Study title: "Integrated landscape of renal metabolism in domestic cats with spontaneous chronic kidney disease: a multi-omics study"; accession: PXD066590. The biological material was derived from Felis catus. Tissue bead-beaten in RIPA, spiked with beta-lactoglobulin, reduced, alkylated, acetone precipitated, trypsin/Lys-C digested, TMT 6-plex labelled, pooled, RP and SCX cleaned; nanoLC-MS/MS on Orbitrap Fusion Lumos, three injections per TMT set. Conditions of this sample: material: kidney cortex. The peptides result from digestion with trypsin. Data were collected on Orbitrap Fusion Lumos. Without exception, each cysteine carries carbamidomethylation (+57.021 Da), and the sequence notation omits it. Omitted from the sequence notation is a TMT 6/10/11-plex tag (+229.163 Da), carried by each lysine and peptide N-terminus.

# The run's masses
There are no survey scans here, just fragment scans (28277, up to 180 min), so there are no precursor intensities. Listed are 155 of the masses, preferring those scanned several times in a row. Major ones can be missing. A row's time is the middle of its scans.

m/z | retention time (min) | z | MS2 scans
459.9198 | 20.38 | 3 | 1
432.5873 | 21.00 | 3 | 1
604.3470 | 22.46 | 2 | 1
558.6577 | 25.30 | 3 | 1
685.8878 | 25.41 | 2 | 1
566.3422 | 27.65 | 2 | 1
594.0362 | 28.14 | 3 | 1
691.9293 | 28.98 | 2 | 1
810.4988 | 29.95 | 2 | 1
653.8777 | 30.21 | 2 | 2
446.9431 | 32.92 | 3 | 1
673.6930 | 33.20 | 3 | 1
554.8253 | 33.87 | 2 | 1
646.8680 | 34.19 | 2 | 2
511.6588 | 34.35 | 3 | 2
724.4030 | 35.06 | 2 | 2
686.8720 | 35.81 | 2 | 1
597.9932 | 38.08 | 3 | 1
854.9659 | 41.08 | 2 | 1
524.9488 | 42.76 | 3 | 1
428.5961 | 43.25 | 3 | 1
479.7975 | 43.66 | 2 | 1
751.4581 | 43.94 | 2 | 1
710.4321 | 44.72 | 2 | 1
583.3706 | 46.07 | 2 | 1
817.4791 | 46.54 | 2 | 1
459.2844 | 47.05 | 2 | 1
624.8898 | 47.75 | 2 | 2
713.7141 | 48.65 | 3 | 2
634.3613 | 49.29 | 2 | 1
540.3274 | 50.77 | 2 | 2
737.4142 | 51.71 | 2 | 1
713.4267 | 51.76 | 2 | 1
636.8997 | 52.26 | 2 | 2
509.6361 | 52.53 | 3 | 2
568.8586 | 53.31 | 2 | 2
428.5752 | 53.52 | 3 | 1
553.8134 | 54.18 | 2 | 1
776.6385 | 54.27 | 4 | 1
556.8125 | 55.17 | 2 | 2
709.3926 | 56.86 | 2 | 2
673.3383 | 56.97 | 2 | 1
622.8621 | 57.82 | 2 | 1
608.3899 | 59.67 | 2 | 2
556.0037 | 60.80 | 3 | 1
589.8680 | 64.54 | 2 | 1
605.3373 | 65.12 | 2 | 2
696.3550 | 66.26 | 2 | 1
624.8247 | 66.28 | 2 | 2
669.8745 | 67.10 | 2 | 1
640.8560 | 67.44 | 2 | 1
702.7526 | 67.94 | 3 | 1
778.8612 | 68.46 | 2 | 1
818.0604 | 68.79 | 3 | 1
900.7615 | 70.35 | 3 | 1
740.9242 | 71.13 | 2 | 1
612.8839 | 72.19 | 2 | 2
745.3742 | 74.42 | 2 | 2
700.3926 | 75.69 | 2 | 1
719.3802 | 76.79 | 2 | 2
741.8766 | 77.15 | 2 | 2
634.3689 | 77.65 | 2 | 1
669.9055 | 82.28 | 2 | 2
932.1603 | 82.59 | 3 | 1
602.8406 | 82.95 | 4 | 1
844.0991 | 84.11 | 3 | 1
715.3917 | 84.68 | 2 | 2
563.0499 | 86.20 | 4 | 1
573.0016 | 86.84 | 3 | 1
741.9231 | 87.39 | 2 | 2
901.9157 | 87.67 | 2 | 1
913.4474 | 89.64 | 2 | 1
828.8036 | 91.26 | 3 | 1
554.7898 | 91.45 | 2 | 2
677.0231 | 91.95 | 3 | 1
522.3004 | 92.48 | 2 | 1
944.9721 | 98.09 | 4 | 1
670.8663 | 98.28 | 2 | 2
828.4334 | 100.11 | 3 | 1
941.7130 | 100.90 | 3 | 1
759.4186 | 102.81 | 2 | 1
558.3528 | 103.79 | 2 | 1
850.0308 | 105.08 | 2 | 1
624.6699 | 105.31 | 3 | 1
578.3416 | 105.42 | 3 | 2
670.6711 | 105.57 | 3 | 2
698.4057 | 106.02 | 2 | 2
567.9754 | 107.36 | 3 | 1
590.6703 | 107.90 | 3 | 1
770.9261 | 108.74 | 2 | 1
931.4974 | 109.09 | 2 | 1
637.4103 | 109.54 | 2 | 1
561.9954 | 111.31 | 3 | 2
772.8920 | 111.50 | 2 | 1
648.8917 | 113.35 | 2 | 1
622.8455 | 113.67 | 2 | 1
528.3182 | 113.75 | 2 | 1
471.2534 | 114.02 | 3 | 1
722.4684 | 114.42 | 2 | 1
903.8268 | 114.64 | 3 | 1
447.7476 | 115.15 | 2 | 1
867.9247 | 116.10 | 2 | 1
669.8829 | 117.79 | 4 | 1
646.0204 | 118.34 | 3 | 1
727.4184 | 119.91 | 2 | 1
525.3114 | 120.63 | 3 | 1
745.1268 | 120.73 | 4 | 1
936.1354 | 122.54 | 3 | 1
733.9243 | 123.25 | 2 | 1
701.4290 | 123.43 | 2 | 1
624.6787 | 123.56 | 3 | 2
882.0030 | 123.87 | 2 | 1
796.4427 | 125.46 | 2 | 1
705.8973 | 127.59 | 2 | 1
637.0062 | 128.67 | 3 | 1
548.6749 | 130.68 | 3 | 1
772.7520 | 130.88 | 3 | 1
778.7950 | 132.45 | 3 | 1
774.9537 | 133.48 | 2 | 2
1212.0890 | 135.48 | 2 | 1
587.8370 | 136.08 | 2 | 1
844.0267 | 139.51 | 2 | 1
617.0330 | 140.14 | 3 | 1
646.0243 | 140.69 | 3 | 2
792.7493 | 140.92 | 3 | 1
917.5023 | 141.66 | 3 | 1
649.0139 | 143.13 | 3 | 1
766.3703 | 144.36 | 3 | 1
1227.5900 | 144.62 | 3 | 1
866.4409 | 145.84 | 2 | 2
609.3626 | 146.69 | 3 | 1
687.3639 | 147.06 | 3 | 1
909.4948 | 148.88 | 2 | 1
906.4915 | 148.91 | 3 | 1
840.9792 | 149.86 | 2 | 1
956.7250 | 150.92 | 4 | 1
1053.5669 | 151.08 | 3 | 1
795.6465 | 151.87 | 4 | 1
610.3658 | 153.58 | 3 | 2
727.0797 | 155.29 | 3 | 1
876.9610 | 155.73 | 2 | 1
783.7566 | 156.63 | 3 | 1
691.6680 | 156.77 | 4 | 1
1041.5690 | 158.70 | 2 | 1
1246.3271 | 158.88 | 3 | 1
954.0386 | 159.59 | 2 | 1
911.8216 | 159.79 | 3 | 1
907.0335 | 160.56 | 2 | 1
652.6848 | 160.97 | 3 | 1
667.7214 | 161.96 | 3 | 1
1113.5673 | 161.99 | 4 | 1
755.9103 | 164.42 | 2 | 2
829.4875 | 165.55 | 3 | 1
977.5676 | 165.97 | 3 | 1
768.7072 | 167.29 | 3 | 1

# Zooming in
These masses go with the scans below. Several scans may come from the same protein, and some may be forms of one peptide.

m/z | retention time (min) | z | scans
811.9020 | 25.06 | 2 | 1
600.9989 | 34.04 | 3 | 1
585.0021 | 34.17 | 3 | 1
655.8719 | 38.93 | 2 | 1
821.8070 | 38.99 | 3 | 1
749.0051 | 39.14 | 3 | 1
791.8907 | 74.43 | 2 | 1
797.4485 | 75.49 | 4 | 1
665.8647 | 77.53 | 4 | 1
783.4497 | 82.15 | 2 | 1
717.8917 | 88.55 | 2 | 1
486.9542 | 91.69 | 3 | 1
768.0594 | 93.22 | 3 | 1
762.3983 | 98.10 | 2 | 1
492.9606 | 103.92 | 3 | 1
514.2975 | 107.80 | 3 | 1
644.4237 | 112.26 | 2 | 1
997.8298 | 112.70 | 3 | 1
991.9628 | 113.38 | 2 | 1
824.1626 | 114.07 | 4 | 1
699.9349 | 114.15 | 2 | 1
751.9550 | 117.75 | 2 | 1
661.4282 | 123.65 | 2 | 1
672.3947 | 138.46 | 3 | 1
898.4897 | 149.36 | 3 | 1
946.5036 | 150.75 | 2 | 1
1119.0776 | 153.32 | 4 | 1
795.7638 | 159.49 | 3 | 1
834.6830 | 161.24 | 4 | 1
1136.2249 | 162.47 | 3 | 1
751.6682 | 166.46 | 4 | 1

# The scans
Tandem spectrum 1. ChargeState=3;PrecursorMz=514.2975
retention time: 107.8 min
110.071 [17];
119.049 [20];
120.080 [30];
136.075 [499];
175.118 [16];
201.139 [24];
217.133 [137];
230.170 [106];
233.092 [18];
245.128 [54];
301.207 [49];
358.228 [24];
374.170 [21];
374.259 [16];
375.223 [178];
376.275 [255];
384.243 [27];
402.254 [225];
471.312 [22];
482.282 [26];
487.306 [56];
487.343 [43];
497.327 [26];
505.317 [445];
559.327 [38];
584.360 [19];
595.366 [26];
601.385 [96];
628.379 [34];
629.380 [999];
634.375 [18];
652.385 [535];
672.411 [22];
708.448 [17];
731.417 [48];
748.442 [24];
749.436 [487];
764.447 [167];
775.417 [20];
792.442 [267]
Marked peaks:
m/z 376.275: y(1)+ +K
m/z 505.317: y(2)+ +E
m/z 652.385: y(3)+ +F
m/z 749.436: y(4)+ +P
m/z 375.223: y(4)++
m/z 301.207: b(1)+ +A
m/z 402.254: b(2)+ +T
m/z 629.380: b(4)+ +IN
m/z 792.442: b(5)+ +Y
m/z 487.306: y(2)-H2O+
m/z 634.375: y(3)-H2O+
m/z 384.243: b(2)-H2O+
m/z 497.327: b(3)-H2O+
m/z 775.417: b(5)-NH3+
m/z 374.259: a(2)+
m/z 487.343: a(3)+
m/z 601.385: a(4)+
m/z 764.447: a(5)+
m/z 217.133: PF-CO internal
m/z 245.128: PF internal
m/z 374.170: PFE internal
m/z 120.080: F immonium
m/z 136.075: Y immonium
m/z 230.170: intact tag
ID: ATINYPFEK (very high)

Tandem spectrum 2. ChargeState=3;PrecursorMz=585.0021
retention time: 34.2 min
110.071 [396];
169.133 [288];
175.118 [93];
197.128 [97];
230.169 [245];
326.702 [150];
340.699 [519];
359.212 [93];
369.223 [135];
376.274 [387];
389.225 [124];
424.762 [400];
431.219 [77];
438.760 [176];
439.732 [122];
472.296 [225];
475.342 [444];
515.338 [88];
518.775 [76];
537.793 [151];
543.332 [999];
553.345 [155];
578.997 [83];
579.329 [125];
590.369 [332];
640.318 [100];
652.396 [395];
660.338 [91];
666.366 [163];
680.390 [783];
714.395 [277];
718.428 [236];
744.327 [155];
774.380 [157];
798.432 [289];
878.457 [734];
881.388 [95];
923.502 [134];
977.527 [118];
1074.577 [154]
Marked peaks:
m/z 175.118: y(1)+ +R
m/z 369.223: y(3)+ +PP
m/z 714.395: b(5)+
m/z 666.366: y(6)-NH3+
m/z 923.502: y(9)-NH3+
m/z 578.997: p-H2O+++
m/z 579.329: p-NH3+++
m/z 230.169: intact tag
ID: GLGEQVGTVASRPPR (low)
Probable second peptide in the scan: ELAHPVCQDVK (3+), giving y(1)+ 376.274, b(2)+ 472.296, y(2)+ 475.342, b(3)+ 543.332, y(3)+ 590.369, b(4)+ 680.390, y(4)+ 718.428, y(5)+ 878.457, y(6)+ 977.527, y(7)+ 1074.577

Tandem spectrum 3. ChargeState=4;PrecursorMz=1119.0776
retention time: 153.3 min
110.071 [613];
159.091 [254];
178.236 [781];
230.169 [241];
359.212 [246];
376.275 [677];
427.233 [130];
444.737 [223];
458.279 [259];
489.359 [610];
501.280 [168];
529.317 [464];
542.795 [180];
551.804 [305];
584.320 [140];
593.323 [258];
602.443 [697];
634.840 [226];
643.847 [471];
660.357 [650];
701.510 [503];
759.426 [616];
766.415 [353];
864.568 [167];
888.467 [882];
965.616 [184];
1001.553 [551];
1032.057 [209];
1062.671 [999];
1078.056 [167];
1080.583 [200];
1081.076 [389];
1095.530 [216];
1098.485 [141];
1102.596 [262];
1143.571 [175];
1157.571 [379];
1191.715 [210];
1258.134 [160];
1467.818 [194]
Marked peaks:
m/z 376.275: y(1)+ +K
m/z 489.359: y(2)+ +L
m/z 602.443: y(3)+ +L
m/z 701.510: y(4)+ +V
m/z 864.568: y(5)+ +Y
m/z 965.616: y(6)+ +T
m/z 1062.671: y(7)+ +P
m/z 1191.715: y(8)+ +E
m/z 1467.818: y(10)+ +FE
m/z 1032.057: y(15)++
m/z 1080.583: y(16)++ +P
m/z 359.212: b(1)+ +E
m/z 458.279: b(2)+ +V
m/z 529.317: b(3)+ +A
m/z 660.357: b(4)+ +M
m/z 759.426: b(5)+ +V
m/z 888.467: b(6)+ +E
m/z 1001.553: b(7)+ +L
m/z 1102.596: b(8)+ +T
m/z 1157.571: b(18)++
m/z 110.071: H immonium
m/z 159.091: W immonium
m/z 230.169: intact tag
m/z 1081.076: y(16)++ 13C
ID: EVAMVELTTTNLEWLHGCPPPYHTFEEPTYVLLK (very high)

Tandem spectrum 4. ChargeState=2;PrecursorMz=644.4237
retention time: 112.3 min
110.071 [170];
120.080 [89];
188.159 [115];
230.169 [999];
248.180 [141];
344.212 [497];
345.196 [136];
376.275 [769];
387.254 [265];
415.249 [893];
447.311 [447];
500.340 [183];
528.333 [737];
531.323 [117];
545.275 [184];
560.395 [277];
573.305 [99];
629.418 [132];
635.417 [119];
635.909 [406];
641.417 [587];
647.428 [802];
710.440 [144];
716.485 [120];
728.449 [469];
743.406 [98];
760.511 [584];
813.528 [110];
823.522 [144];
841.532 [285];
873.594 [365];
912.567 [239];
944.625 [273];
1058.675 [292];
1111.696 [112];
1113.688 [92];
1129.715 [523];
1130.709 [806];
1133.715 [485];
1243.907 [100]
Marked peaks:
m/z 376.275: y(1)+ +K
m/z 447.311: y(2)+ +A
m/z 560.395: y(3)+ +L
m/z 647.428: y(4)+ +S
m/z 760.511: y(5)+ +L
m/z 873.594: y(6)+ +L
m/z 944.625: y(7)+ +A
m/z 344.212: b(1)+ +N
m/z 415.249: b(2)+ +A
m/z 528.333: b(3)+ +L
m/z 641.417: b(4)+ +L
m/z 728.449: b(5)+ +S
m/z 841.532: b(6)+ +L
m/z 912.567: b(7)+ +A
m/z 629.418: y(4)-H2O+
m/z 710.440: b(5)-H2O+
m/z 823.522: b(6)-H2O+
m/z 387.254: a(2)+
m/z 500.340: a(3)+
m/z 635.417: p-H2O++
m/z 635.909: p-NH3++
m/z 230.169: intact tag
ID: NALLSLAK (very high)

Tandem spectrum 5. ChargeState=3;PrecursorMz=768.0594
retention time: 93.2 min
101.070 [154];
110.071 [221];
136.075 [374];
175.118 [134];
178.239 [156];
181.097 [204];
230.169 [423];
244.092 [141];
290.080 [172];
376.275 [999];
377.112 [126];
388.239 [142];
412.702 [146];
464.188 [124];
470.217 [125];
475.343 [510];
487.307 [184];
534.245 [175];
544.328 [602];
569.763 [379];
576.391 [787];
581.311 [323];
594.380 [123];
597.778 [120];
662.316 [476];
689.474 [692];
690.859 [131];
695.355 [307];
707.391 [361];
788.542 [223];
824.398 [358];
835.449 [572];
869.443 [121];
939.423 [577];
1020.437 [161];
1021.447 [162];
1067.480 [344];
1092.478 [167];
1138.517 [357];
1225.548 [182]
Marked peaks:
m/z 376.275: y(1)+ +K
m/z 475.343: y(2)+ +V
m/z 576.391: y(3)+ +T
m/z 689.474: y(4)+ +L
m/z 788.542: y(5)+ +V
m/z 581.311: b(3)+ +STY
m/z 695.355: b(4)+ +N
m/z 824.398: b(5)+ +E
m/z 939.423: b(6)+ +D
m/z 1067.480: b(7)+ +Q
m/z 1138.517: b(8)+ +A
m/z 1225.548: b(9)+ +S
m/z 244.092: NE internal
m/z 290.080: CE internal
m/z 377.112: SCE internal
m/z 101.070: Q immonium
m/z 136.075: Y immonium
m/z 230.169: intact tag
ID: STYNEDQASCEVLTVK (very high)

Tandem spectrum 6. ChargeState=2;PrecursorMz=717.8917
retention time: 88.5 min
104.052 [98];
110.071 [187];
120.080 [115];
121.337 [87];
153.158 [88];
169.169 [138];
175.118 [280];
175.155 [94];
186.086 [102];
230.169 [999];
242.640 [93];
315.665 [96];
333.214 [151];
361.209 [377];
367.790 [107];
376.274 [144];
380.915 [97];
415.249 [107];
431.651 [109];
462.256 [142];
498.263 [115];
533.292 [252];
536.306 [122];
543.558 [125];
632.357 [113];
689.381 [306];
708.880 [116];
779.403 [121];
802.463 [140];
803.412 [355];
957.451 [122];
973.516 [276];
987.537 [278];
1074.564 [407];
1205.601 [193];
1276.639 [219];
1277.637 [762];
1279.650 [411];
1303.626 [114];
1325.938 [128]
Marked peaks:
m/z 175.118: y(1)+ +R
m/z 803.412: y(8)+
m/z 973.516: y(10)+ +AV
m/z 1074.564: y(11)+ +T
m/z 361.209: b(1)+ +M
m/z 462.256: b(2)+ +T
m/z 533.292: b(3)+ +A
m/z 632.357: b(4)+ +V
m/z 689.381: b(5)+ +G
m/z 802.463: b(6)+ +L
m/z 987.537: b(8)+ +GQ
m/z 333.214: a(1)+
m/z 708.880: p-H2O++
m/z 104.052: M immonium
m/z 230.169: intact tag
ID: MTAVGLGQMAAR (very high)

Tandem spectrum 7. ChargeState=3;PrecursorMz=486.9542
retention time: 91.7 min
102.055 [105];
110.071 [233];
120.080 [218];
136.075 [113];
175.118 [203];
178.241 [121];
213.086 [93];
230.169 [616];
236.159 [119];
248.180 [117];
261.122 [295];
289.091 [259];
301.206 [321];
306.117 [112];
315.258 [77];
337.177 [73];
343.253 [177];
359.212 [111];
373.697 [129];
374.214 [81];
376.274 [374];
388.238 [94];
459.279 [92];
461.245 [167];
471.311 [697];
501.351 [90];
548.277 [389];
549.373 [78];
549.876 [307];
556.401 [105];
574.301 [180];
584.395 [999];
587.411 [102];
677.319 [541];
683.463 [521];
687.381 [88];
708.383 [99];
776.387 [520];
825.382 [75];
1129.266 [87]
Marked peaks:
m/z 175.118: y(1)+ +R
m/z 374.214: y(3)+ +AQ
m/z 461.245: y(4)+ +S
m/z 548.277: y(5)+ +S
m/z 677.319: y(6)+ +E
m/z 776.387: y(7)+ +V
m/z 343.253: b(1)+ +L
m/z 471.311: b(2)+ +Q
m/z 584.395: b(3)+ +L
m/z 683.463: b(4)+ +V
m/z 315.258: a(1)+
m/z 556.401: a(3)+
m/z 102.055: E immonium
m/z 230.169: intact tag
ID: LQLVVESSAQR (very high)

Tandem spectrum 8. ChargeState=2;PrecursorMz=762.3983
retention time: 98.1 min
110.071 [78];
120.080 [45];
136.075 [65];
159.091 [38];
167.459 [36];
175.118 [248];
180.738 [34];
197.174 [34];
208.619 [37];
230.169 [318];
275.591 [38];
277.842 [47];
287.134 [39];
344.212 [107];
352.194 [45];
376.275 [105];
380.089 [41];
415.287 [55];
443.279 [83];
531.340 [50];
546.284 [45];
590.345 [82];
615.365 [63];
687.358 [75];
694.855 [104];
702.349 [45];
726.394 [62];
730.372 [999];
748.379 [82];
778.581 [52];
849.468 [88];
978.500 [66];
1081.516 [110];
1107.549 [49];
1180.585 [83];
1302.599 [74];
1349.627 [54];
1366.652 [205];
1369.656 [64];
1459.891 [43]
Marked peaks:
m/z 175.118: y(1)+ +R
m/z 546.284: y(4)+ +ELE
m/z 1081.516: y(9)+
m/z 1180.585: y(10)+ +V
m/z 344.212: b(1)+ +N
m/z 443.279: b(2)+ +V
m/z 590.345: b(3)+ +F
m/z 849.468: b(6)+ +TSA
m/z 978.500: b(7)+ +E
m/z 1107.549: b(8)+ +E
m/z 287.134: y(2)-NH3+
m/z 415.287: a(2)+
m/z 120.080: F immonium
m/z 230.169: intact tag
ID: NVFTSAEELER (very high)

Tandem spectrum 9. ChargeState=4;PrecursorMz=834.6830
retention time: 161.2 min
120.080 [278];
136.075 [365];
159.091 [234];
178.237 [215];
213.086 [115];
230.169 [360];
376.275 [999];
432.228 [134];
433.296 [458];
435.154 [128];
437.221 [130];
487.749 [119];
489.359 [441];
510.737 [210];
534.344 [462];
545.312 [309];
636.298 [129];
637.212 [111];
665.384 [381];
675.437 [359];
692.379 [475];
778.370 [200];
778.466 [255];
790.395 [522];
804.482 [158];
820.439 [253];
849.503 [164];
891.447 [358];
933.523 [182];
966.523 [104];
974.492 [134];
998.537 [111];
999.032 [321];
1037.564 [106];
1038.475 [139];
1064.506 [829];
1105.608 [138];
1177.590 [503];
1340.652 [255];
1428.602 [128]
Marked peaks:
m/z 376.275: y(1)+ +K
m/z 489.359: y(2)+ +L
m/z 675.437: y(3)+ +W
m/z 804.482: y(4)+ +E
m/z 933.523: y(5)+ +E
m/z 1105.608: y(7)+ +TA
m/z 998.537: y(17)++
m/z 432.228: b(2)+ +SD
m/z 545.312: b(3)+ +L
m/z 692.379: b(4)+ +F
m/z 820.439: b(5)+ +Q
m/z 1064.506: b(7)+ +ED
m/z 1177.590: b(8)+ +L
m/z 1340.652: b(9)+ +Y
m/z 213.086: PD internal
m/z 120.080: F immonium
m/z 136.075: Y immonium
m/z 159.091: W immonium
m/z 230.169: intact tag
ID: SDLFQEDLYPPTAGPDAALTAEEWLK (very high)
Probable second peptide in the scan: ADCTITM[Oxidation]ADSDLLALMTGK (3+), giving y(2)+ 433.296, y(3)+ 534.344, y(4)+ 665.384, y(5)+ 778.466, b(5)+ 790.395, y(6)+ 849.503, b(6)+ 891.447, b(7)+ 1038.475

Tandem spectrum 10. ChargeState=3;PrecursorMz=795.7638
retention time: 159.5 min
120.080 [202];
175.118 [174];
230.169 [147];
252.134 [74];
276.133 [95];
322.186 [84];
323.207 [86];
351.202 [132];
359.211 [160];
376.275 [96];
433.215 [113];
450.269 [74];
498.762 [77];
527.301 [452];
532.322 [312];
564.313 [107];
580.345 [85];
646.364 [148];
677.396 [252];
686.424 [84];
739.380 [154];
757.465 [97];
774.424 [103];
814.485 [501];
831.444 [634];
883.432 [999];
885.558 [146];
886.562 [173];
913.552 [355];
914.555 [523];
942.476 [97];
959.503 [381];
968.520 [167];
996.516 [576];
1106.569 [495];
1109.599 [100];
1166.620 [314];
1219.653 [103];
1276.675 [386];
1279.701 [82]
Marked peaks:
m/z 175.118: y(1)+ +R
m/z 322.186: y(2)+ +F
m/z 532.322: y(4)+ +PL
m/z 646.364: y(5)+ +N
m/z 774.424: y(6)+ +Q
m/z 831.444: y(7)+ +G
m/z 959.503: y(8)+ +Q
m/z 1106.569: y(9)+ +F
m/z 1219.653: y(10)+ +L
m/z 1276.675: y(11)+ +G
m/z 359.211: b(1)+ +E
m/z 527.301: b(3)+ +PA
m/z 739.380: b(5)+ +PD
m/z 883.432: b(7)+ +SG
m/z 996.516: b(8)+ +L
m/z 1109.599: b(9)+ +L
m/z 1166.620: b(10)+ +G
m/z 1279.701: b(11)+ +L
m/z 942.476: y(8)-NH3+
m/z 968.520: a(8)+
m/z 276.133: FQ internal
m/z 120.080: F immonium
m/z 230.169: intact tag
ID: EPAPDSGLLGLFQGQNPLFR (very high)

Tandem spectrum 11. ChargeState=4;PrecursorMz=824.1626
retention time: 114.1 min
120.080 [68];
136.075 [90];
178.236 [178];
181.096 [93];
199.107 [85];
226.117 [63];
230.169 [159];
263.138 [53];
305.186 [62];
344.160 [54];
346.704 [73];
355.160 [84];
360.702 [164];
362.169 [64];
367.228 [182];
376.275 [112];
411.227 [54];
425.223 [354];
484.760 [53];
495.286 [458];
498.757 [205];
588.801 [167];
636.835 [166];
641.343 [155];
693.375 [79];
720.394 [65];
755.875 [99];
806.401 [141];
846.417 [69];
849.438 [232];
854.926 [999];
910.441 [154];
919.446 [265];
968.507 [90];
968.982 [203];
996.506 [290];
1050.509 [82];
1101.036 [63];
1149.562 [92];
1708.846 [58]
Marked peaks:
m/z 376.275: y(1)+ +K
m/z 641.343: y(8)++
m/z 755.875: y(10)++ +ND
m/z 806.401: y(11)++ +T
m/z 1708.846: y(12)+ +P
m/z 854.926: y(12)++
m/z 919.446: y(13)++ +E
m/z 968.982: y(14)++ +V
m/z 1050.509: y(15)++ +Y
m/z 1101.036: y(16)++ +T
m/z 1149.562: y(17)++ +P
m/z 367.228: b(1)+ +H
m/z 495.286: b(2)+ +Q
m/z 720.394: b(4)+ +PQ
m/z 360.702: b(4)++
m/z 849.438: b(5)+ +E
m/z 425.223: b(5)++
m/z 996.506: b(6)+ +F
m/z 498.757: b(6)++
m/z 846.417: y(12)-NH3++
m/z 910.441: y(13)-H2O++
m/z 588.801: b(8)-H2O++
m/z 968.507: a(6)+
m/z 181.096: PT-H2O internal
m/z 199.107: PT internal
m/z 226.117: QP internal
m/z 263.138: YV internal
m/z 344.160: PTY-H2O internal
m/z 355.160: PQE internal
m/z 362.169: PTY internal
m/z 120.080: F immonium
m/z 136.075: Y immonium
m/z 230.169: intact tag
ID: HQPQEFPTYVEPTNDEICEAFRK (very high)

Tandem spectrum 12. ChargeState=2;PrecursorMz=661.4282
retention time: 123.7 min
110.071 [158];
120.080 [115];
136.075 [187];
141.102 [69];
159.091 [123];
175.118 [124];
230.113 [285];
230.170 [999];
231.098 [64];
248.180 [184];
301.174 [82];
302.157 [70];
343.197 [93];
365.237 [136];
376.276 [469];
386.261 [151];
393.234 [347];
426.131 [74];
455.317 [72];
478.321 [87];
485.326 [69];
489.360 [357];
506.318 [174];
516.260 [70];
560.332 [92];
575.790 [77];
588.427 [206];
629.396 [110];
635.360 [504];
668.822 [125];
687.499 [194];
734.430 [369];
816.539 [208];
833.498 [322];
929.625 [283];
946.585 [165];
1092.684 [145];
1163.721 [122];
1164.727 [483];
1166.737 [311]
Marked peaks:
m/z 376.276: y(1)+ +K
m/z 489.360: y(2)+ +L
m/z 588.427: y(3)+ +V
m/z 687.499: y(4)+ +V
m/z 816.539: y(5)+ +E
m/z 929.625: y(6)+ +I
m/z 393.234: b(1)+ +Y
m/z 506.318: b(2)+ +I
m/z 635.360: b(3)+ +E
m/z 734.430: b(4)+ +V
m/z 833.498: b(5)+ +V
m/z 946.585: b(6)+ +L
m/z 365.237: a(1)+
m/z 478.321: a(2)+
m/z 136.075: Y immonium
m/z 230.170: intact tag
ID: YIEVVLK (very high)

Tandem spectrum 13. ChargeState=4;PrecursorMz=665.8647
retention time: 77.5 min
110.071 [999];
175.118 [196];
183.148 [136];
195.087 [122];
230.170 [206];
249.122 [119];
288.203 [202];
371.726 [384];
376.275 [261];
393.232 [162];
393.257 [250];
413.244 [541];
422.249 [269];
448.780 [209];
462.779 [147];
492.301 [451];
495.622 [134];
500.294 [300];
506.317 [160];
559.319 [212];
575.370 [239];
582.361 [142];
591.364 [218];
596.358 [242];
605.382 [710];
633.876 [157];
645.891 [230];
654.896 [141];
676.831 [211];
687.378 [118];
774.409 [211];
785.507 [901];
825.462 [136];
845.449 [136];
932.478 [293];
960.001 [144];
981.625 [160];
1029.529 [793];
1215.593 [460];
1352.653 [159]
Marked peaks:
m/z 175.118: y(1)+ +R
m/z 288.203: y(2)+ +L
m/z 559.319: y(5)+ +AAE
m/z 687.378: y(6)+ +Q
m/z 774.409: y(7)+ +S
m/z 845.449: y(8)+ +A
m/z 932.478: y(9)+ +S
m/z 1029.529: y(10)+ +P
m/z 1215.593: y(12)+ +GE
m/z 1352.653: y(13)+ +H
m/z 676.831: y(13)++
m/z 960.001: y(19)++
m/z 393.232: b(1)+ +Y
m/z 492.301: b(2)+ +V
m/z 605.382: b(3)+ +I
m/z 371.726: b(4)++ +H
m/z 422.249: b(5)++ +T
m/z 500.294: b(7)++ +VG
m/z 654.896: b(10)++ +PIV
m/z 413.244: b(5)-H2O++
m/z 462.779: b(6)-H2O++
m/z 596.358: b(9)-H2O++
m/z 645.891: b(10)-H2O++
m/z 195.087: HG internal
m/z 110.071: H immonium
m/z 230.170: intact tag
ID: YVIHTVGPIVHGEPSASQAAELR (very high)

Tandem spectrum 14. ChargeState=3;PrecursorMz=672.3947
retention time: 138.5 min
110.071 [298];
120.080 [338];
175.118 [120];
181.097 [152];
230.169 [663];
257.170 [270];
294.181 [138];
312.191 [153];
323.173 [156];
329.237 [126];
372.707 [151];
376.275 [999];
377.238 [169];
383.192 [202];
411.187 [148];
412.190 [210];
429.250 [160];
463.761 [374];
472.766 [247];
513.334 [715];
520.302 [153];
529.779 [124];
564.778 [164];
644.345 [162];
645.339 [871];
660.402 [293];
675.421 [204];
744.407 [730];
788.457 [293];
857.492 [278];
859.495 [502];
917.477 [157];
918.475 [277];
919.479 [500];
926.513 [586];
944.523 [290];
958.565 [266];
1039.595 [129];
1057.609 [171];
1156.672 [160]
Marked peaks:
m/z 175.118: y(1)+ +R
m/z 944.523: y(8)+
m/z 472.766: y(8)++
m/z 1057.609: y(9)+ +I
m/z 1156.672: y(10)+ +V
m/z 744.407: b(6)+
m/z 857.492: b(7)+ +L
m/z 926.513: y(8)-H2O+
m/z 463.761: y(8)-H2O++
m/z 1039.595: y(9)-H2O+
m/z 520.302: y(9)-H2O++
m/z 230.169: intact tag
ID: TGAIGDLVIVGERQLSR with an M+2 precursor (moderate)

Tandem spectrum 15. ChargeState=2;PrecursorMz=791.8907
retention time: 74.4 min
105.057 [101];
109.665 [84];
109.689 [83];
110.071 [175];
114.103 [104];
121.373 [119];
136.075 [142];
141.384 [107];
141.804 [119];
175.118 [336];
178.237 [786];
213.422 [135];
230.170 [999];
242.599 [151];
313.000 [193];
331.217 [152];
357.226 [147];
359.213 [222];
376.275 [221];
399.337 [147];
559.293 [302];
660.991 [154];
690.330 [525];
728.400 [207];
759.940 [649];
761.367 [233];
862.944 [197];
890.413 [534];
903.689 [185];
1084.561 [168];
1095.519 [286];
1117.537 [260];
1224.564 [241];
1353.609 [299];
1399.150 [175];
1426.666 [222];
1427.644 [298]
Marked peaks:
m/z 175.118: y(1)+ +R
m/z 1095.519: y(9)+
m/z 1224.564: y(10)+ +E
m/z 359.213: b(1)+ +E
m/z 559.293: b(3)+ +EA
m/z 690.330: b(4)+ +M
m/z 761.367: b(5)+ +A
m/z 890.413: b(6)+ +E
m/z 1117.537: b(8)+ +IN
m/z 331.217: a(1)+
m/z 136.075: Y immonium
m/z 230.170: intact tag
ID: EEAMAEINQYR (very high)

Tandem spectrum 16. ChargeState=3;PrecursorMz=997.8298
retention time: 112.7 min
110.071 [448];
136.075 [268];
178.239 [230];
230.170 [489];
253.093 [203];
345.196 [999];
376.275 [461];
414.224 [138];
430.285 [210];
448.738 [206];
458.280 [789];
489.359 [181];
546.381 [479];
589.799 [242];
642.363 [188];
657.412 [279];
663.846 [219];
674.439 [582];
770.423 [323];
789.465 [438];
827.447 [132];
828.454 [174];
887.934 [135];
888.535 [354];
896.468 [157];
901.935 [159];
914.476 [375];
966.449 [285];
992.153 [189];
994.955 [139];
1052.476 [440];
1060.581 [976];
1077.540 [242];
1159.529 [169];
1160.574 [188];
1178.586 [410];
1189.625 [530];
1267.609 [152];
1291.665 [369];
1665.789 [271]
Marked peaks:
m/z 376.275: y(1)+ +K
m/z 489.359: y(2)+ +L
m/z 546.381: y(3)+ +G
m/z 674.439: y(4)+ +Q
m/z 789.465: y(5)+ +D
m/z 888.535: y(6)+ +V
m/z 1060.581: y(8)+ +GD
m/z 1189.625: y(9)+ +E
m/z 663.846: y(10)++ +H
m/z 1267.609: y(21)++
m/z 345.196: b(1)+ +D
m/z 458.280: b(2)+ +L
m/z 642.363: b(4)+ +PS
m/z 770.423: b(5)+ +Q
m/z 827.447: b(6)+ +G
m/z 914.476: b(7)+ +S
m/z 1077.540: b(8)+ +Y
m/z 1178.586: b(9)+ +T
m/z 1291.665: b(10)+ +L
m/z 1665.789: b(13)+ +MQD
m/z 901.935: b(14)++ +H
m/z 966.449: b(15)++ +E
m/z 994.955: b(16)++ +G
m/z 1052.476: b(17)++ +D
m/z 1159.529: b(19)++ +VD
m/z 657.412: y(4)-NH3+
m/z 896.468: b(7)-H2O+
m/z 1160.574: b(9)-H2O+
m/z 430.285: a(2)+
m/z 992.153: p-NH3+++
m/z 253.093: DH internal
m/z 110.071: H immonium
m/z 136.075: Y immonium
m/z 230.170: intact tag
ID: DLPSQGSYTLMQDHEGDVDQGLK (very high)

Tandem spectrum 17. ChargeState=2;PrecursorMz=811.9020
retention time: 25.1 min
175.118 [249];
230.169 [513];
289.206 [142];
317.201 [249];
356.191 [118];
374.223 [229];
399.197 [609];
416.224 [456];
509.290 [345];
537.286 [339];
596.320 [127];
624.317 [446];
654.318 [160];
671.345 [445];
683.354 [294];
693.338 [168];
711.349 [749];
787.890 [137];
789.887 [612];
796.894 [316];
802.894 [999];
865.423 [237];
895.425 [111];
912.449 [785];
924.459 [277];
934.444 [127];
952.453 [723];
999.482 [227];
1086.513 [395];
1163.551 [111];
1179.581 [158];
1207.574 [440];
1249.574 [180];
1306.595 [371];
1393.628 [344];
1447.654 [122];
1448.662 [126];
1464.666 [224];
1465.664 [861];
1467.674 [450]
Marked peaks:
m/z 175.118: y(1)+ +R
m/z 416.224: y(4)+ +PGS
m/z 671.345: y(7)+ +PGT
m/z 912.449: y(10)+ +PGS
m/z 999.482: y(11)+ +S
m/z 1086.513: y(12)+ +S
m/z 1249.574: y(13)+ +Y
m/z 1306.595: y(14)+ +G
m/z 317.201: b(1)+ +S
m/z 374.223: b(2)+ +G
m/z 537.286: b(3)+ +Y
m/z 624.317: b(4)+ +S
m/z 711.349: b(5)+ +S
m/z 865.423: b(7)+ +PG
m/z 952.453: b(8)+ +S
m/z 1207.574: b(11)+ +PGT
m/z 399.197: y(4)-NH3+
m/z 654.318: y(7)-NH3+
m/z 895.425: y(10)-NH3+
m/z 693.338: b(5)-H2O+
m/z 934.444: b(8)-H2O+
m/z 289.206: a(1)+
m/z 509.290: a(3)+
m/z 596.320: a(4)+
m/z 683.354: a(5)+
m/z 924.459: a(8)+
m/z 1179.581: a(11)+
m/z 802.894: p-H2O++
m/z 230.169: intact tag
ID: SGYSSPGSPGTPGSR (very high)

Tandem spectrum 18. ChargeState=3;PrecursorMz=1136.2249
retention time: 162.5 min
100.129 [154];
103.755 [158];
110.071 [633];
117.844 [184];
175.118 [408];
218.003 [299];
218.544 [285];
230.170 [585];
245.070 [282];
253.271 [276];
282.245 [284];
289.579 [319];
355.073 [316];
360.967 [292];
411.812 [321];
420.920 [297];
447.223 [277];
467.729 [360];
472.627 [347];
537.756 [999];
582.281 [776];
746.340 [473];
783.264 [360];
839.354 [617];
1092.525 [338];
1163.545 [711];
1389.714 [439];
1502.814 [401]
Marked peaks:
m/z 175.118: y(1)+ +R
m/z 839.354: y(7)+
m/z 1092.525: b(8)+
m/z 1163.545: b(9)+ +A
m/z 1389.714: b(11)+ +LL
m/z 1502.814: b(12)+ +I
m/z 110.071: H immonium
m/z 230.170: intact tag
ID: LTCNDTSAALLISHIVQSEIGDFDEASDR (low)

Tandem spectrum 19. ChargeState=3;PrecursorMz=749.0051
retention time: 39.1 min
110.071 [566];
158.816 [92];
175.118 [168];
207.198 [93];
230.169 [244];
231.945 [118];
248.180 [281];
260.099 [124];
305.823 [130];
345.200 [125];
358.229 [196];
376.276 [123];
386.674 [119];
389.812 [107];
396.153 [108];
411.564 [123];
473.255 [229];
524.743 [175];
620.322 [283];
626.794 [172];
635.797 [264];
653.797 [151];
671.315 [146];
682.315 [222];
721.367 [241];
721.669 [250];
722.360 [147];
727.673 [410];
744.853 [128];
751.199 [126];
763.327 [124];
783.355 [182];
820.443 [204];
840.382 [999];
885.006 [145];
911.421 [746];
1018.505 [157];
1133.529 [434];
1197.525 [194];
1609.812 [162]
Marked peaks:
m/z 175.118: y(1)+ +R
m/z 682.315: y(6)+
m/z 783.355: y(7)+ +T
m/z 840.382: y(8)+ +G
m/z 911.421: y(9)+ +A
m/z 524.743: y(10)++ +H
m/z 358.229: b(1)+ +Q
m/z 473.255: b(2)+ +D
m/z 620.322: b(3)+ +F
m/z 721.367: b(4)+ +T
m/z 820.443: b(5)+ +V
m/z 1197.525: b(8)+ +M[Oxidation]DD
m/z 1018.505: b(7)-CH4SO+
m/z 1133.529: b(8)-CH4SO+
m/z 727.673: p-CH4SO+++
m/z 110.071: H immonium
m/z 230.169: intact tag
ID: QDFTVM[Oxidation]DDHAGTYGTGER (very high)

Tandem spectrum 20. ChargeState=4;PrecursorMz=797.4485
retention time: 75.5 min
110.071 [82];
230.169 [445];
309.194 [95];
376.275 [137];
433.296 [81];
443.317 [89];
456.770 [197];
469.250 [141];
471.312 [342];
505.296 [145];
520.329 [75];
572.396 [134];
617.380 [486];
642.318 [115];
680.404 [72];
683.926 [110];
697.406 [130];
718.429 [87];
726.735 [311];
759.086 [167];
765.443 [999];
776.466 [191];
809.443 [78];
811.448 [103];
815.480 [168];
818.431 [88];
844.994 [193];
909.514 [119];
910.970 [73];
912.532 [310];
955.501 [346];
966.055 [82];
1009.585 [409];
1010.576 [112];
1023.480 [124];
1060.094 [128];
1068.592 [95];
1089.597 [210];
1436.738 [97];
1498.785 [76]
Marked peaks:
m/z 376.275: y(1)+ +K
m/z 433.296: y(2)+ +G
m/z 520.329: y(3)+ +S
m/z 617.380: y(4)+ +P
m/z 309.194: y(4)++
m/z 718.429: y(5)+ +T
m/z 815.480: y(6)+ +P
m/z 912.532: y(7)+ +P
m/z 456.770: y(7)++
m/z 1009.585: y(8)+ +P
m/z 505.296: y(8)++
m/z 683.926: y(9)++ +K
m/z 776.466: y(11)++ +GQ
m/z 844.994: y(12)++ +H
m/z 909.514: y(13)++ +E
m/z 966.055: y(14)++ +L
m/z 1060.094: y(16)++ +ST
m/z 471.312: b(3)+ +LGA
m/z 697.406: b(5)+ +PE
m/z 811.448: b(6)+ +N
m/z 955.501: b(8)+ +SG
m/z 1068.592: b(9)+ +I
m/z 1498.785: b(13)+
m/z 818.431: b(14)++ +H
m/z 910.970: b(16)++ +GQ
m/z 1089.597: b(17)++ +K
m/z 726.735: b(17)+++
m/z 759.086: b(18)+++ +P
m/z 443.317: a(3)+
m/z 680.404: HGQK internal
m/z 110.071: H immonium
m/z 230.169: intact tag
ID: LGAPENSGISTLEHGQKPPPTPSGK (very high)

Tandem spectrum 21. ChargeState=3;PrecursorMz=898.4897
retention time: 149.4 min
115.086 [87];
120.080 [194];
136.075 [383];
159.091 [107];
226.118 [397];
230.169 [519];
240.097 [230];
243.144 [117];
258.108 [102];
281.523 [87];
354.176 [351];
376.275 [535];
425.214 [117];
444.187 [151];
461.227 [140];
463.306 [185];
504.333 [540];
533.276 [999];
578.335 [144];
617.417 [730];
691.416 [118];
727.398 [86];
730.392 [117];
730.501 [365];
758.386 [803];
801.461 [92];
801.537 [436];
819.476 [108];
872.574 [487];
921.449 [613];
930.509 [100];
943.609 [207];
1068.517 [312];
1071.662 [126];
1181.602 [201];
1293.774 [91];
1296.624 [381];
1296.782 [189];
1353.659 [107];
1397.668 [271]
Marked peaks:
m/z 376.275: y(1)+ +K
m/z 504.333: y(2)+ +Q
m/z 617.417: y(3)+ +L
m/z 730.501: y(4)+ +I
m/z 801.537: y(5)+ +A
m/z 872.574: y(6)+ +A
m/z 943.609: y(7)+ +A
m/z 1071.662: y(8)+ +Q
m/z 1296.782: y(10)+ +PQ
m/z 533.276: b(3)+ +STD
m/z 758.386: b(5)+ +PQ
m/z 921.449: b(6)+ +Y
m/z 1068.517: b(7)+ +F
m/z 1181.602: b(8)+ +L
m/z 1296.624: b(9)+ +D
m/z 1397.668: b(10)+ +T
m/z 730.392: a(5)+
m/z 226.118: PQ internal
m/z 354.176: PQQ internal
m/z 425.214: PQQA internal
m/z 120.080: F immonium
m/z 136.075: Y immonium
m/z 230.169: intact tag
ID: STDPQYFLDTPQQAAAILQK (very high)

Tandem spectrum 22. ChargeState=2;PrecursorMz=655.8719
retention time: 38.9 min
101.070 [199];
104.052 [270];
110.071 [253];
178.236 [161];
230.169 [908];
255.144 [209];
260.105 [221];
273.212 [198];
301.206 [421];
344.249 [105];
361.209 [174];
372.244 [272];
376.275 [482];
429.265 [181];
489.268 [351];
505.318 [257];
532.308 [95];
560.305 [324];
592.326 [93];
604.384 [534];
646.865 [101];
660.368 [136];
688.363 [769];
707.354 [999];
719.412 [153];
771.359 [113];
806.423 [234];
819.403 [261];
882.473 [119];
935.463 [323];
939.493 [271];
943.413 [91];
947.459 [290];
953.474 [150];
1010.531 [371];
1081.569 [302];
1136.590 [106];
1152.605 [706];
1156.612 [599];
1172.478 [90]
Marked peaks:
m/z 376.275: y(1)+ +K
m/z 505.318: y(2)+ +E
m/z 604.384: y(3)+ +V
m/z 719.412: y(4)+ +D
m/z 882.473: y(5)+ +Y
m/z 939.493: y(6)+ +G
m/z 1010.531: y(7)+ +A
m/z 301.206: b(1)+ +A
m/z 372.244: b(2)+ +A
m/z 429.265: b(3)+ +G
m/z 592.326: b(4)+ +Y
m/z 707.354: b(5)+ +D
m/z 806.423: b(6)+ +V
m/z 935.463: b(7)+ +E
m/z 273.212: a(1)+
m/z 344.249: a(2)+
m/z 646.865: p-H2O++
m/z 230.169: intact tag
ID: AAGYDVEK (very high)

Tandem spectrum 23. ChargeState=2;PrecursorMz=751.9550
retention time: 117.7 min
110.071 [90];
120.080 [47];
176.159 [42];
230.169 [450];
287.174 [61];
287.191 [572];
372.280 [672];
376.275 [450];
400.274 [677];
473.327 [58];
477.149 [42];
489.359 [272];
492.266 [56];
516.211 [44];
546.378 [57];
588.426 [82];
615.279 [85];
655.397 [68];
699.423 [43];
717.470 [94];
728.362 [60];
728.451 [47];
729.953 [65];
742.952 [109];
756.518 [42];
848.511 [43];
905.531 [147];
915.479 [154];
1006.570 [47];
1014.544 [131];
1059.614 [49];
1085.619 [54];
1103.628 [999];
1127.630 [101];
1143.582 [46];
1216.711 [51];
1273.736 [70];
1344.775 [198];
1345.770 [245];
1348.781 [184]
Marked peaks:
m/z 376.275: y(1)+ +K
m/z 489.359: y(2)+ +L
m/z 588.426: y(3)+ +V
m/z 717.470: y(4)+ +E
m/z 848.511: y(5)+ +M
m/z 905.531: y(6)+ +G
m/z 1006.570: y(7)+ +T
m/z 1103.628: y(8)+ +P
m/z 1216.711: y(9)+ +I
m/z 287.191: b(1)+ +G
m/z 400.274: b(2)+ +I
m/z 655.397: b(5)+ +PTG
m/z 915.479: b(7)+ +ME
m/z 1014.544: b(8)+ +V
m/z 1127.630: b(9)+ +L
m/z 1085.619: y(8)-H2O+
m/z 372.280: a(2)+
m/z 742.952: p-H2O++
m/z 516.211: PTGME internal
m/z 615.279: PTGMEV internal
m/z 230.169: intact tag
ID: GIPTGMEVLK (very high)

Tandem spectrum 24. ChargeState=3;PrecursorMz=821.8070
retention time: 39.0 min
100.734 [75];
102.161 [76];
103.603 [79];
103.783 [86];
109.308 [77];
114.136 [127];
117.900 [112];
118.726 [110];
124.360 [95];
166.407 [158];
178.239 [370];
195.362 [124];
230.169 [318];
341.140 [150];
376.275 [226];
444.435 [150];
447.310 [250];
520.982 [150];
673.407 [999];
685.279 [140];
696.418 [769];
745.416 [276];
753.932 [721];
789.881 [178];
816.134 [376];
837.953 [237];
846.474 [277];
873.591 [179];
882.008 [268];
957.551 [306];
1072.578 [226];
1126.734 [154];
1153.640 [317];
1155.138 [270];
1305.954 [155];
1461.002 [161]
Marked peaks:
m/z 376.275: y(1)+ +K
m/z 447.310: y(2)+ +A
m/z 673.407: y(4)+ +PE
m/z 957.551: y(7)+ +GQV
m/z 1072.578: y(8)+ +D
m/z 696.418: b(10)++
m/z 753.932: b(11)++ +D
m/z 846.474: b(13)++ +GQ
m/z 745.416: b(11)-NH3++
m/z 837.953: b(13)-NH3++
m/z 816.134: p-NH3+++
m/z 230.169: intact tag
ID: RPLRPQVVTDDGQVPEAK (high)

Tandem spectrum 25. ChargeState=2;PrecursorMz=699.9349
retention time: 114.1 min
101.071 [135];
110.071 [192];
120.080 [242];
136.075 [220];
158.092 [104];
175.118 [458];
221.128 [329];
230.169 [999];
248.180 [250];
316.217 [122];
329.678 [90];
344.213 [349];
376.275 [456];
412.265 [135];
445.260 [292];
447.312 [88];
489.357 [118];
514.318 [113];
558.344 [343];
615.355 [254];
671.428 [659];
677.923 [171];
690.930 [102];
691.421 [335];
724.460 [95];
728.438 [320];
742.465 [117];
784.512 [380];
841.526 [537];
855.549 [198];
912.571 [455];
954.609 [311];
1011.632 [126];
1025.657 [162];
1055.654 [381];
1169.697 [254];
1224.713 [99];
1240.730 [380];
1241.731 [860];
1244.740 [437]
Marked peaks:
m/z 175.118: y(1)+ +R
m/z 615.355: y(6)+
m/z 728.438: y(7)+ +I
m/z 841.526: y(8)+ +L
m/z 954.609: y(9)+ +L
m/z 1055.654: y(10)+ +T
m/z 344.213: b(1)+ +N
m/z 445.260: b(2)+ +T
m/z 558.344: b(3)+ +L
m/z 671.428: b(4)+ +L
m/z 784.512: b(5)+ +I
m/z 855.549: b(6)+ +A
m/z 912.571: b(7)+ +G
m/z 1025.657: b(8)+ +L
m/z 158.092: y(1)-NH3+
m/z 316.217: a(1)+
m/z 690.930: p-H2O++
m/z 691.421: p-NH3++
m/z 101.071: Q immonium
m/z 230.169: intact tag
ID: NTLLIAGLQAR (very high)

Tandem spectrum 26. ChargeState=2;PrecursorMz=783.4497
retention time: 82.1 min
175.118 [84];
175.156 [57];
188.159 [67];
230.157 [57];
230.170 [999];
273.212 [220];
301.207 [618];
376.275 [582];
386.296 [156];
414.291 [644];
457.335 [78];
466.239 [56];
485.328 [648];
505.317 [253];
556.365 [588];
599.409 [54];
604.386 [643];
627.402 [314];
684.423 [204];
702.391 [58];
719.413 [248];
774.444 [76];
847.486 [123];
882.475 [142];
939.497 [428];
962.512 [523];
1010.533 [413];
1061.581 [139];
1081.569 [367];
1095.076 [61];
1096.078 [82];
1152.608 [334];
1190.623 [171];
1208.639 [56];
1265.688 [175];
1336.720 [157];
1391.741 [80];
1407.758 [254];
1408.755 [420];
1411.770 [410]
Against scan 22, this peptide measures about 255.16 Da heavier. The peaks in common include scan 22's b(1)+, y(1)+, y(2)+, y(3)+, y(4)+, y(5)+, y(6)+ and y(7)+. Moved by the same mass: that scan's b(2)+ to 627.402 (b(5)+ here), b(3)+ to 684.423 (b(6)+ here), b(4)+ to 847.486 (b(7)+ here), b(5)+ to 962.512 (b(8)+ here), b(6)+ to 1061.581 (b(9)+ here).
Marked peaks:
m/z 376.275: y(1)+ +K
m/z 505.317: y(2)+ +E
m/z 604.386: y(3)+ +V
m/z 719.413: y(4)+ +D
m/z 882.475: y(5)+ +Y
m/z 939.497: y(6)+ +G
m/z 1010.533: y(7)+ +A
m/z 1081.569: y(8)+ +A
m/z 1152.608: y(9)+ +A
m/z 1265.688: y(10)+ +L
m/z 301.207: b(1)+ +A
m/z 414.291: b(2)+ +L
m/z 485.328: b(3)+ +A
m/z 556.365: b(4)+ +A
m/z 627.402: b(5)+ +A
m/z 684.423: b(6)+ +G
m/z 847.486: b(7)+ +Y
m/z 962.512: b(8)+ +D
m/z 1061.581: b(9)+ +V
m/z 1190.623: b(10)+ +E
m/z 702.391: y(4)-NH3+
m/z 273.212: a(1)+
m/z 386.296: a(2)+
m/z 457.335: a(3)+
m/z 599.409: a(5)+
m/z 774.444: p-H2O++
m/z 230.170: intact tag
ID: ALAAAGYDVEK (very high)

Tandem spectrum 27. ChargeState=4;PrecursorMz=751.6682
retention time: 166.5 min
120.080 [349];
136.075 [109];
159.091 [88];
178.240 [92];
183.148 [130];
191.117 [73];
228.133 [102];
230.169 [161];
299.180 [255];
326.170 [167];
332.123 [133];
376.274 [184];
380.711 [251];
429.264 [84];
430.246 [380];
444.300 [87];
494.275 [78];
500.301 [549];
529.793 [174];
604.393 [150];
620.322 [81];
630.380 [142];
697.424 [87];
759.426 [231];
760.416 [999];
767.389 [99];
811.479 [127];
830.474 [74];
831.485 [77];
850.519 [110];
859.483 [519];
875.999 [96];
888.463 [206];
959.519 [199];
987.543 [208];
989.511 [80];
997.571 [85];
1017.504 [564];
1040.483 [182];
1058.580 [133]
Marked peaks:
m/z 376.274: y(1)+ +K
m/z 850.519: y(5)+
m/z 604.393: y(6)++ +K
m/z 697.424: y(8)++ +AD
m/z 811.479: y(10)++ +DL
m/z 875.999: y(11)++ +E
m/z 444.300: b(2)+ +TL
m/z 830.474: b(6)+
m/z 959.519: b(7)+ +E
m/z 120.080: F immonium
m/z 136.075: Y immonium
m/z 230.169: intact tag
ID: TLDSLAEFFEDLADKPYTLK (high)

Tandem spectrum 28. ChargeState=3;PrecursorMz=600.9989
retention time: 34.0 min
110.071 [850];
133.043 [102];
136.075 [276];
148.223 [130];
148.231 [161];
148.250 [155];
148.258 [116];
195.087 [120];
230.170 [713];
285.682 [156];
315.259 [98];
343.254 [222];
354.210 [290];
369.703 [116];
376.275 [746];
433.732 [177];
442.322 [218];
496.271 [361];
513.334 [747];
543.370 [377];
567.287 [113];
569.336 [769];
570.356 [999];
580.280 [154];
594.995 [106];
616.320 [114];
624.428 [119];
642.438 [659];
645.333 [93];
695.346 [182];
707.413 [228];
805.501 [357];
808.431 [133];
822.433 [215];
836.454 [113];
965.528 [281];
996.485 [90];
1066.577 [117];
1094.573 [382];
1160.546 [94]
Marked peaks:
m/z 376.275: y(1)+ +K
m/z 513.334: y(2)+ +H
m/z 570.356: y(3)+ +G
m/z 285.682: y(3)++
m/z 707.413: y(4)+ +H
m/z 354.210: y(4)++
m/z 836.454: y(5)+ +E
m/z 996.485: y(6)+ +C
m/z 580.280: y(7)++ +Y
m/z 343.254: b(1)+ +L
m/z 442.322: b(2)+ +V
m/z 543.370: b(3)+ +T
m/z 642.438: b(4)+ +V
m/z 805.501: b(5)+ +Y
m/z 965.528: b(6)+ +C
m/z 1094.573: b(7)+ +E
m/z 616.320: b(8)++ +H
m/z 624.428: b(4)-H2O+
m/z 315.259: a(1)+
m/z 1066.577: a(7)+
m/z 594.995: p-H2O+++
m/z 195.087: HG internal
m/z 110.071: H immonium
m/z 133.043: C(cam) immonium
m/z 136.075: Y immonium
m/z 230.170: intact tag
ID: LVTVYCEHGHK (very high)

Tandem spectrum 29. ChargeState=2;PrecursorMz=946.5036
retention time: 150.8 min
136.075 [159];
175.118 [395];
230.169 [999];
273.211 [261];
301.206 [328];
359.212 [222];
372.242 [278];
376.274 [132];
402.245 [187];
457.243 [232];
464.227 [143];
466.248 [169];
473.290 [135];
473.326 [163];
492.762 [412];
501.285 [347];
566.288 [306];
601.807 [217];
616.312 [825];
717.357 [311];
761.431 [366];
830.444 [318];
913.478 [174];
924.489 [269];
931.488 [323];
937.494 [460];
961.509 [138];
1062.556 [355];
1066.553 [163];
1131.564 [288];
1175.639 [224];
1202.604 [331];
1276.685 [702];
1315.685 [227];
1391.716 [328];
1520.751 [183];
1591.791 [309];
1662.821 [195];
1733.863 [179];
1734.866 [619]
Marked peaks:
m/z 175.118: y(1)+ +R
m/z 464.227: y(4)+ +SAM
m/z 761.431: y(7)+ +ALL
m/z 961.509: y(9)+ +AE
m/z 1062.556: y(10)+ +T
m/z 1175.639: y(11)+ +L
m/z 1276.685: y(12)+ +T
m/z 1391.716: y(13)+ +D
m/z 1520.751: y(14)+ +E
m/z 1591.791: y(15)+ +A
m/z 301.206: b(1)+ +A
m/z 372.242: b(2)+ +A
m/z 501.285: b(3)+ +E
m/z 616.312: b(4)+ +D
m/z 717.357: b(5)+ +T
m/z 830.444: b(6)+ +L
m/z 931.488: b(7)+ +T
m/z 1131.564: b(9)+ +AE
m/z 1202.604: b(10)+ +A
m/z 1315.685: b(11)+ +L
m/z 913.478: b(7)-H2O+
m/z 273.211: a(1)+
m/z 473.290: a(3)+
m/z 937.494: p-H2O++
m/z 230.169: intact tag
ID: AAEDTLTAEALLSAMR (very high)

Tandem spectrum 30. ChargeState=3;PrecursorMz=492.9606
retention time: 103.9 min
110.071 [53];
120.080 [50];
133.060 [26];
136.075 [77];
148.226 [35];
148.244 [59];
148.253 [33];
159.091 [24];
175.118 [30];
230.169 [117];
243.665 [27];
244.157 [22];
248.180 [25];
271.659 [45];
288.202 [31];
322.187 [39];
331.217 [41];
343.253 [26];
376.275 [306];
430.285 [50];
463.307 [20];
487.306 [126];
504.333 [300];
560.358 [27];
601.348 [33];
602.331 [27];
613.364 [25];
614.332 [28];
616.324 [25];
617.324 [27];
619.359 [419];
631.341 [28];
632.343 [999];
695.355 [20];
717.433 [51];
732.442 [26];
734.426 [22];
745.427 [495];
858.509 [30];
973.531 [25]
Marked peaks:
m/z 376.275: y(1)+ +K
m/z 504.333: y(2)+ +Q
m/z 619.359: y(3)+ +D
m/z 732.442: y(4)+ +I
m/z 331.217: b(1)+ +T
m/z 430.285: b(2)+ +V
m/z 632.343: b(4)+ +SD
m/z 745.427: b(5)+ +L
m/z 858.509: b(6)+ +I
m/z 973.531: b(7)+ +D
m/z 487.306: y(2)-NH3+
m/z 244.157: y(2)-NH3++
m/z 601.348: y(3)-H2O+
m/z 602.331: y(3)-NH3+
m/z 614.332: b(4)-H2O+
m/z 717.433: a(5)+
m/z 230.169: intact tag
ID: TVSDLIDQK (very high)

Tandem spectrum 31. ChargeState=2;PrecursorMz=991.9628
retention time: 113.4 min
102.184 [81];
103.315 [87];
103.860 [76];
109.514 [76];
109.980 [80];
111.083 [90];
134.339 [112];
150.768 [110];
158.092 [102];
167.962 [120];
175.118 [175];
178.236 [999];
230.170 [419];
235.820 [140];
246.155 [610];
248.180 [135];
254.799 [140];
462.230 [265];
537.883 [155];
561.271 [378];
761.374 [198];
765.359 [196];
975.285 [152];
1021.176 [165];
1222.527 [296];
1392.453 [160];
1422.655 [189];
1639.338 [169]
Marked peaks:
m/z 175.118: y(1)+ +R
m/z 246.155: y(2)+ +A
m/z 462.230: y(4)+ +TD
m/z 761.374: y(7)+ +LAD
m/z 1422.655: y(13)+
m/z 561.271: b(3)+ +SED
m/z 765.359: b(5)+ +FG
m/z 1222.527: b(9)+
m/z 158.092: y(1)-NH3+
m/z 230.170: intact tag
ID: SEDFGLNDDLADTDAR (high)

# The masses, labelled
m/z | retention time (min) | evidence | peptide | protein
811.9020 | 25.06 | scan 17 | SGYSSPGSPGTPGSR | MAPT
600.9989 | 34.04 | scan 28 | LVTVYCEHGHK | DHTKD1
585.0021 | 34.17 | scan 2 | GLGEQVGTVASRPPR (uncertain) | LRRFIP1, if the peptide is right
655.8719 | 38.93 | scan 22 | AAGYDVEK | H1-4
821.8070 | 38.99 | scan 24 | RPLRPQVVTDDGQVPEAK | APMAP
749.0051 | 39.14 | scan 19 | QDFTVM[Oxidation]DDHAGTYGTGER | MAPT
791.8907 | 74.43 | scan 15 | EEAMAEINQYR | ATP6V1G3
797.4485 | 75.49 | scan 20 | LGAPENSGISTLEHGQKPPPTPSGK | FARP1
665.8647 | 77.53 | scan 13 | YVIHTVGPIVHGEPSASQAAELR | MACROD1
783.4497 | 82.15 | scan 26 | ALAAAGYDVEK | H1-4
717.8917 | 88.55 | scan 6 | MTAVGLGQMAAR | SLC22A12
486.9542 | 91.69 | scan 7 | LQLVVESSAQR | CCDC22
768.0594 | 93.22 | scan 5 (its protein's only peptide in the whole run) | STYNEDQASCEVLTVK | PPM1H (rests on one peptide)
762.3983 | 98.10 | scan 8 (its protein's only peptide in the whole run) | NVFTSAEELER | EVA1A (rests on one peptide)
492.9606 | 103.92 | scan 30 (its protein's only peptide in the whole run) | TVSDLIDQK | EIF3L (rests on one peptide)
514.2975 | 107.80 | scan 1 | ATINYPFEK | NDUFS8
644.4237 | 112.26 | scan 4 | NALLSLAK | ANXA1
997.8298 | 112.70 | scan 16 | DLPSQGSYTLMQDHEGDVDQGLK | MAPT
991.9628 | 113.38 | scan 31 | SEDFGLNDDLADTDAR | ANXA1
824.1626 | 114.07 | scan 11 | HQPQEFPTYVEPTNDEICEAFRK | Vitamin D-binding protein (A0ABI7XRM3)
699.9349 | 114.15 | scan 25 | NTLLIAGLQAR | DDOST
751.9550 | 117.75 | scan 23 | GIPTGMEVLK | Sulfotransferase (A0ABI7ZWZ8)
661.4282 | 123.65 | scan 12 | YIEVVLK | ATP6V1G3
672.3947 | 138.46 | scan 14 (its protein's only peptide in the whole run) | TGAIGDLVIVGERQLSR with an M+2 precursor (uncertain) | AARS2, if the peptide is right (rests on one peptide)
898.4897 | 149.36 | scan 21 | STDPQYFLDTPQQAAAILQK | HYI
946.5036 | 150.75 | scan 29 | AAEDTLTAEALLSAMR | SLC22A12
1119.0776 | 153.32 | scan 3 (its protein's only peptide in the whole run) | EVAMVELTTTNLEWLHGCPPPYHTFEEPTYVLLK | MT-CO1 (rests on one peptide)
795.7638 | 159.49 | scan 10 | EPAPDSGLLGLFQGQNPLFR | Isochorismatase domain containing 2 (A0ABI7ZZG6)
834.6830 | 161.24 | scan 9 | SDLFQEDLYPPTAGPDAALTAEEWLK | CORO1A
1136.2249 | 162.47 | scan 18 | LTCNDTSAALLISHIVQSEIGDFDEASDR (uncertain) | FARP1, if the peptide is right
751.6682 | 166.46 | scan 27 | TLDSLAEFFEDLADKPYTLK | TJP2

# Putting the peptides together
- Scans 4 and 31: 2 peptides of Annexin (ANXA1, A0ABI7YAP7). These scans cover residues 197-204 and 208-223 of its 364 residues.
- Scans 6 and 29: 2 peptides of Major facilitator superfamily (MFS) profile domain-containing protein (SLC22A12, A0ABI7ZDX3). These scans cover residues 310-325 and 466-477 of its 553 residues.
- Scans 12 and 15: 2 peptides of V-type proton ATPase subunit G (ATP6V1G3, A0ABI7W777). These scans cover residues 63-73 and 116-122 of its 143 residues.
- Scans 16, 17 and 19: 3 peptides of Microtubule-associated protein (MAPT, A0ABI7XER1). These scans cover residues 6-23, 25-47 and 200-214 of its 446 residues.
- Scans 22 and 26: 2 peptides of H15 domain-containing protein (H1-4, A0ABI7XXE7). These scans cover residues 65-75 of its 218 residues.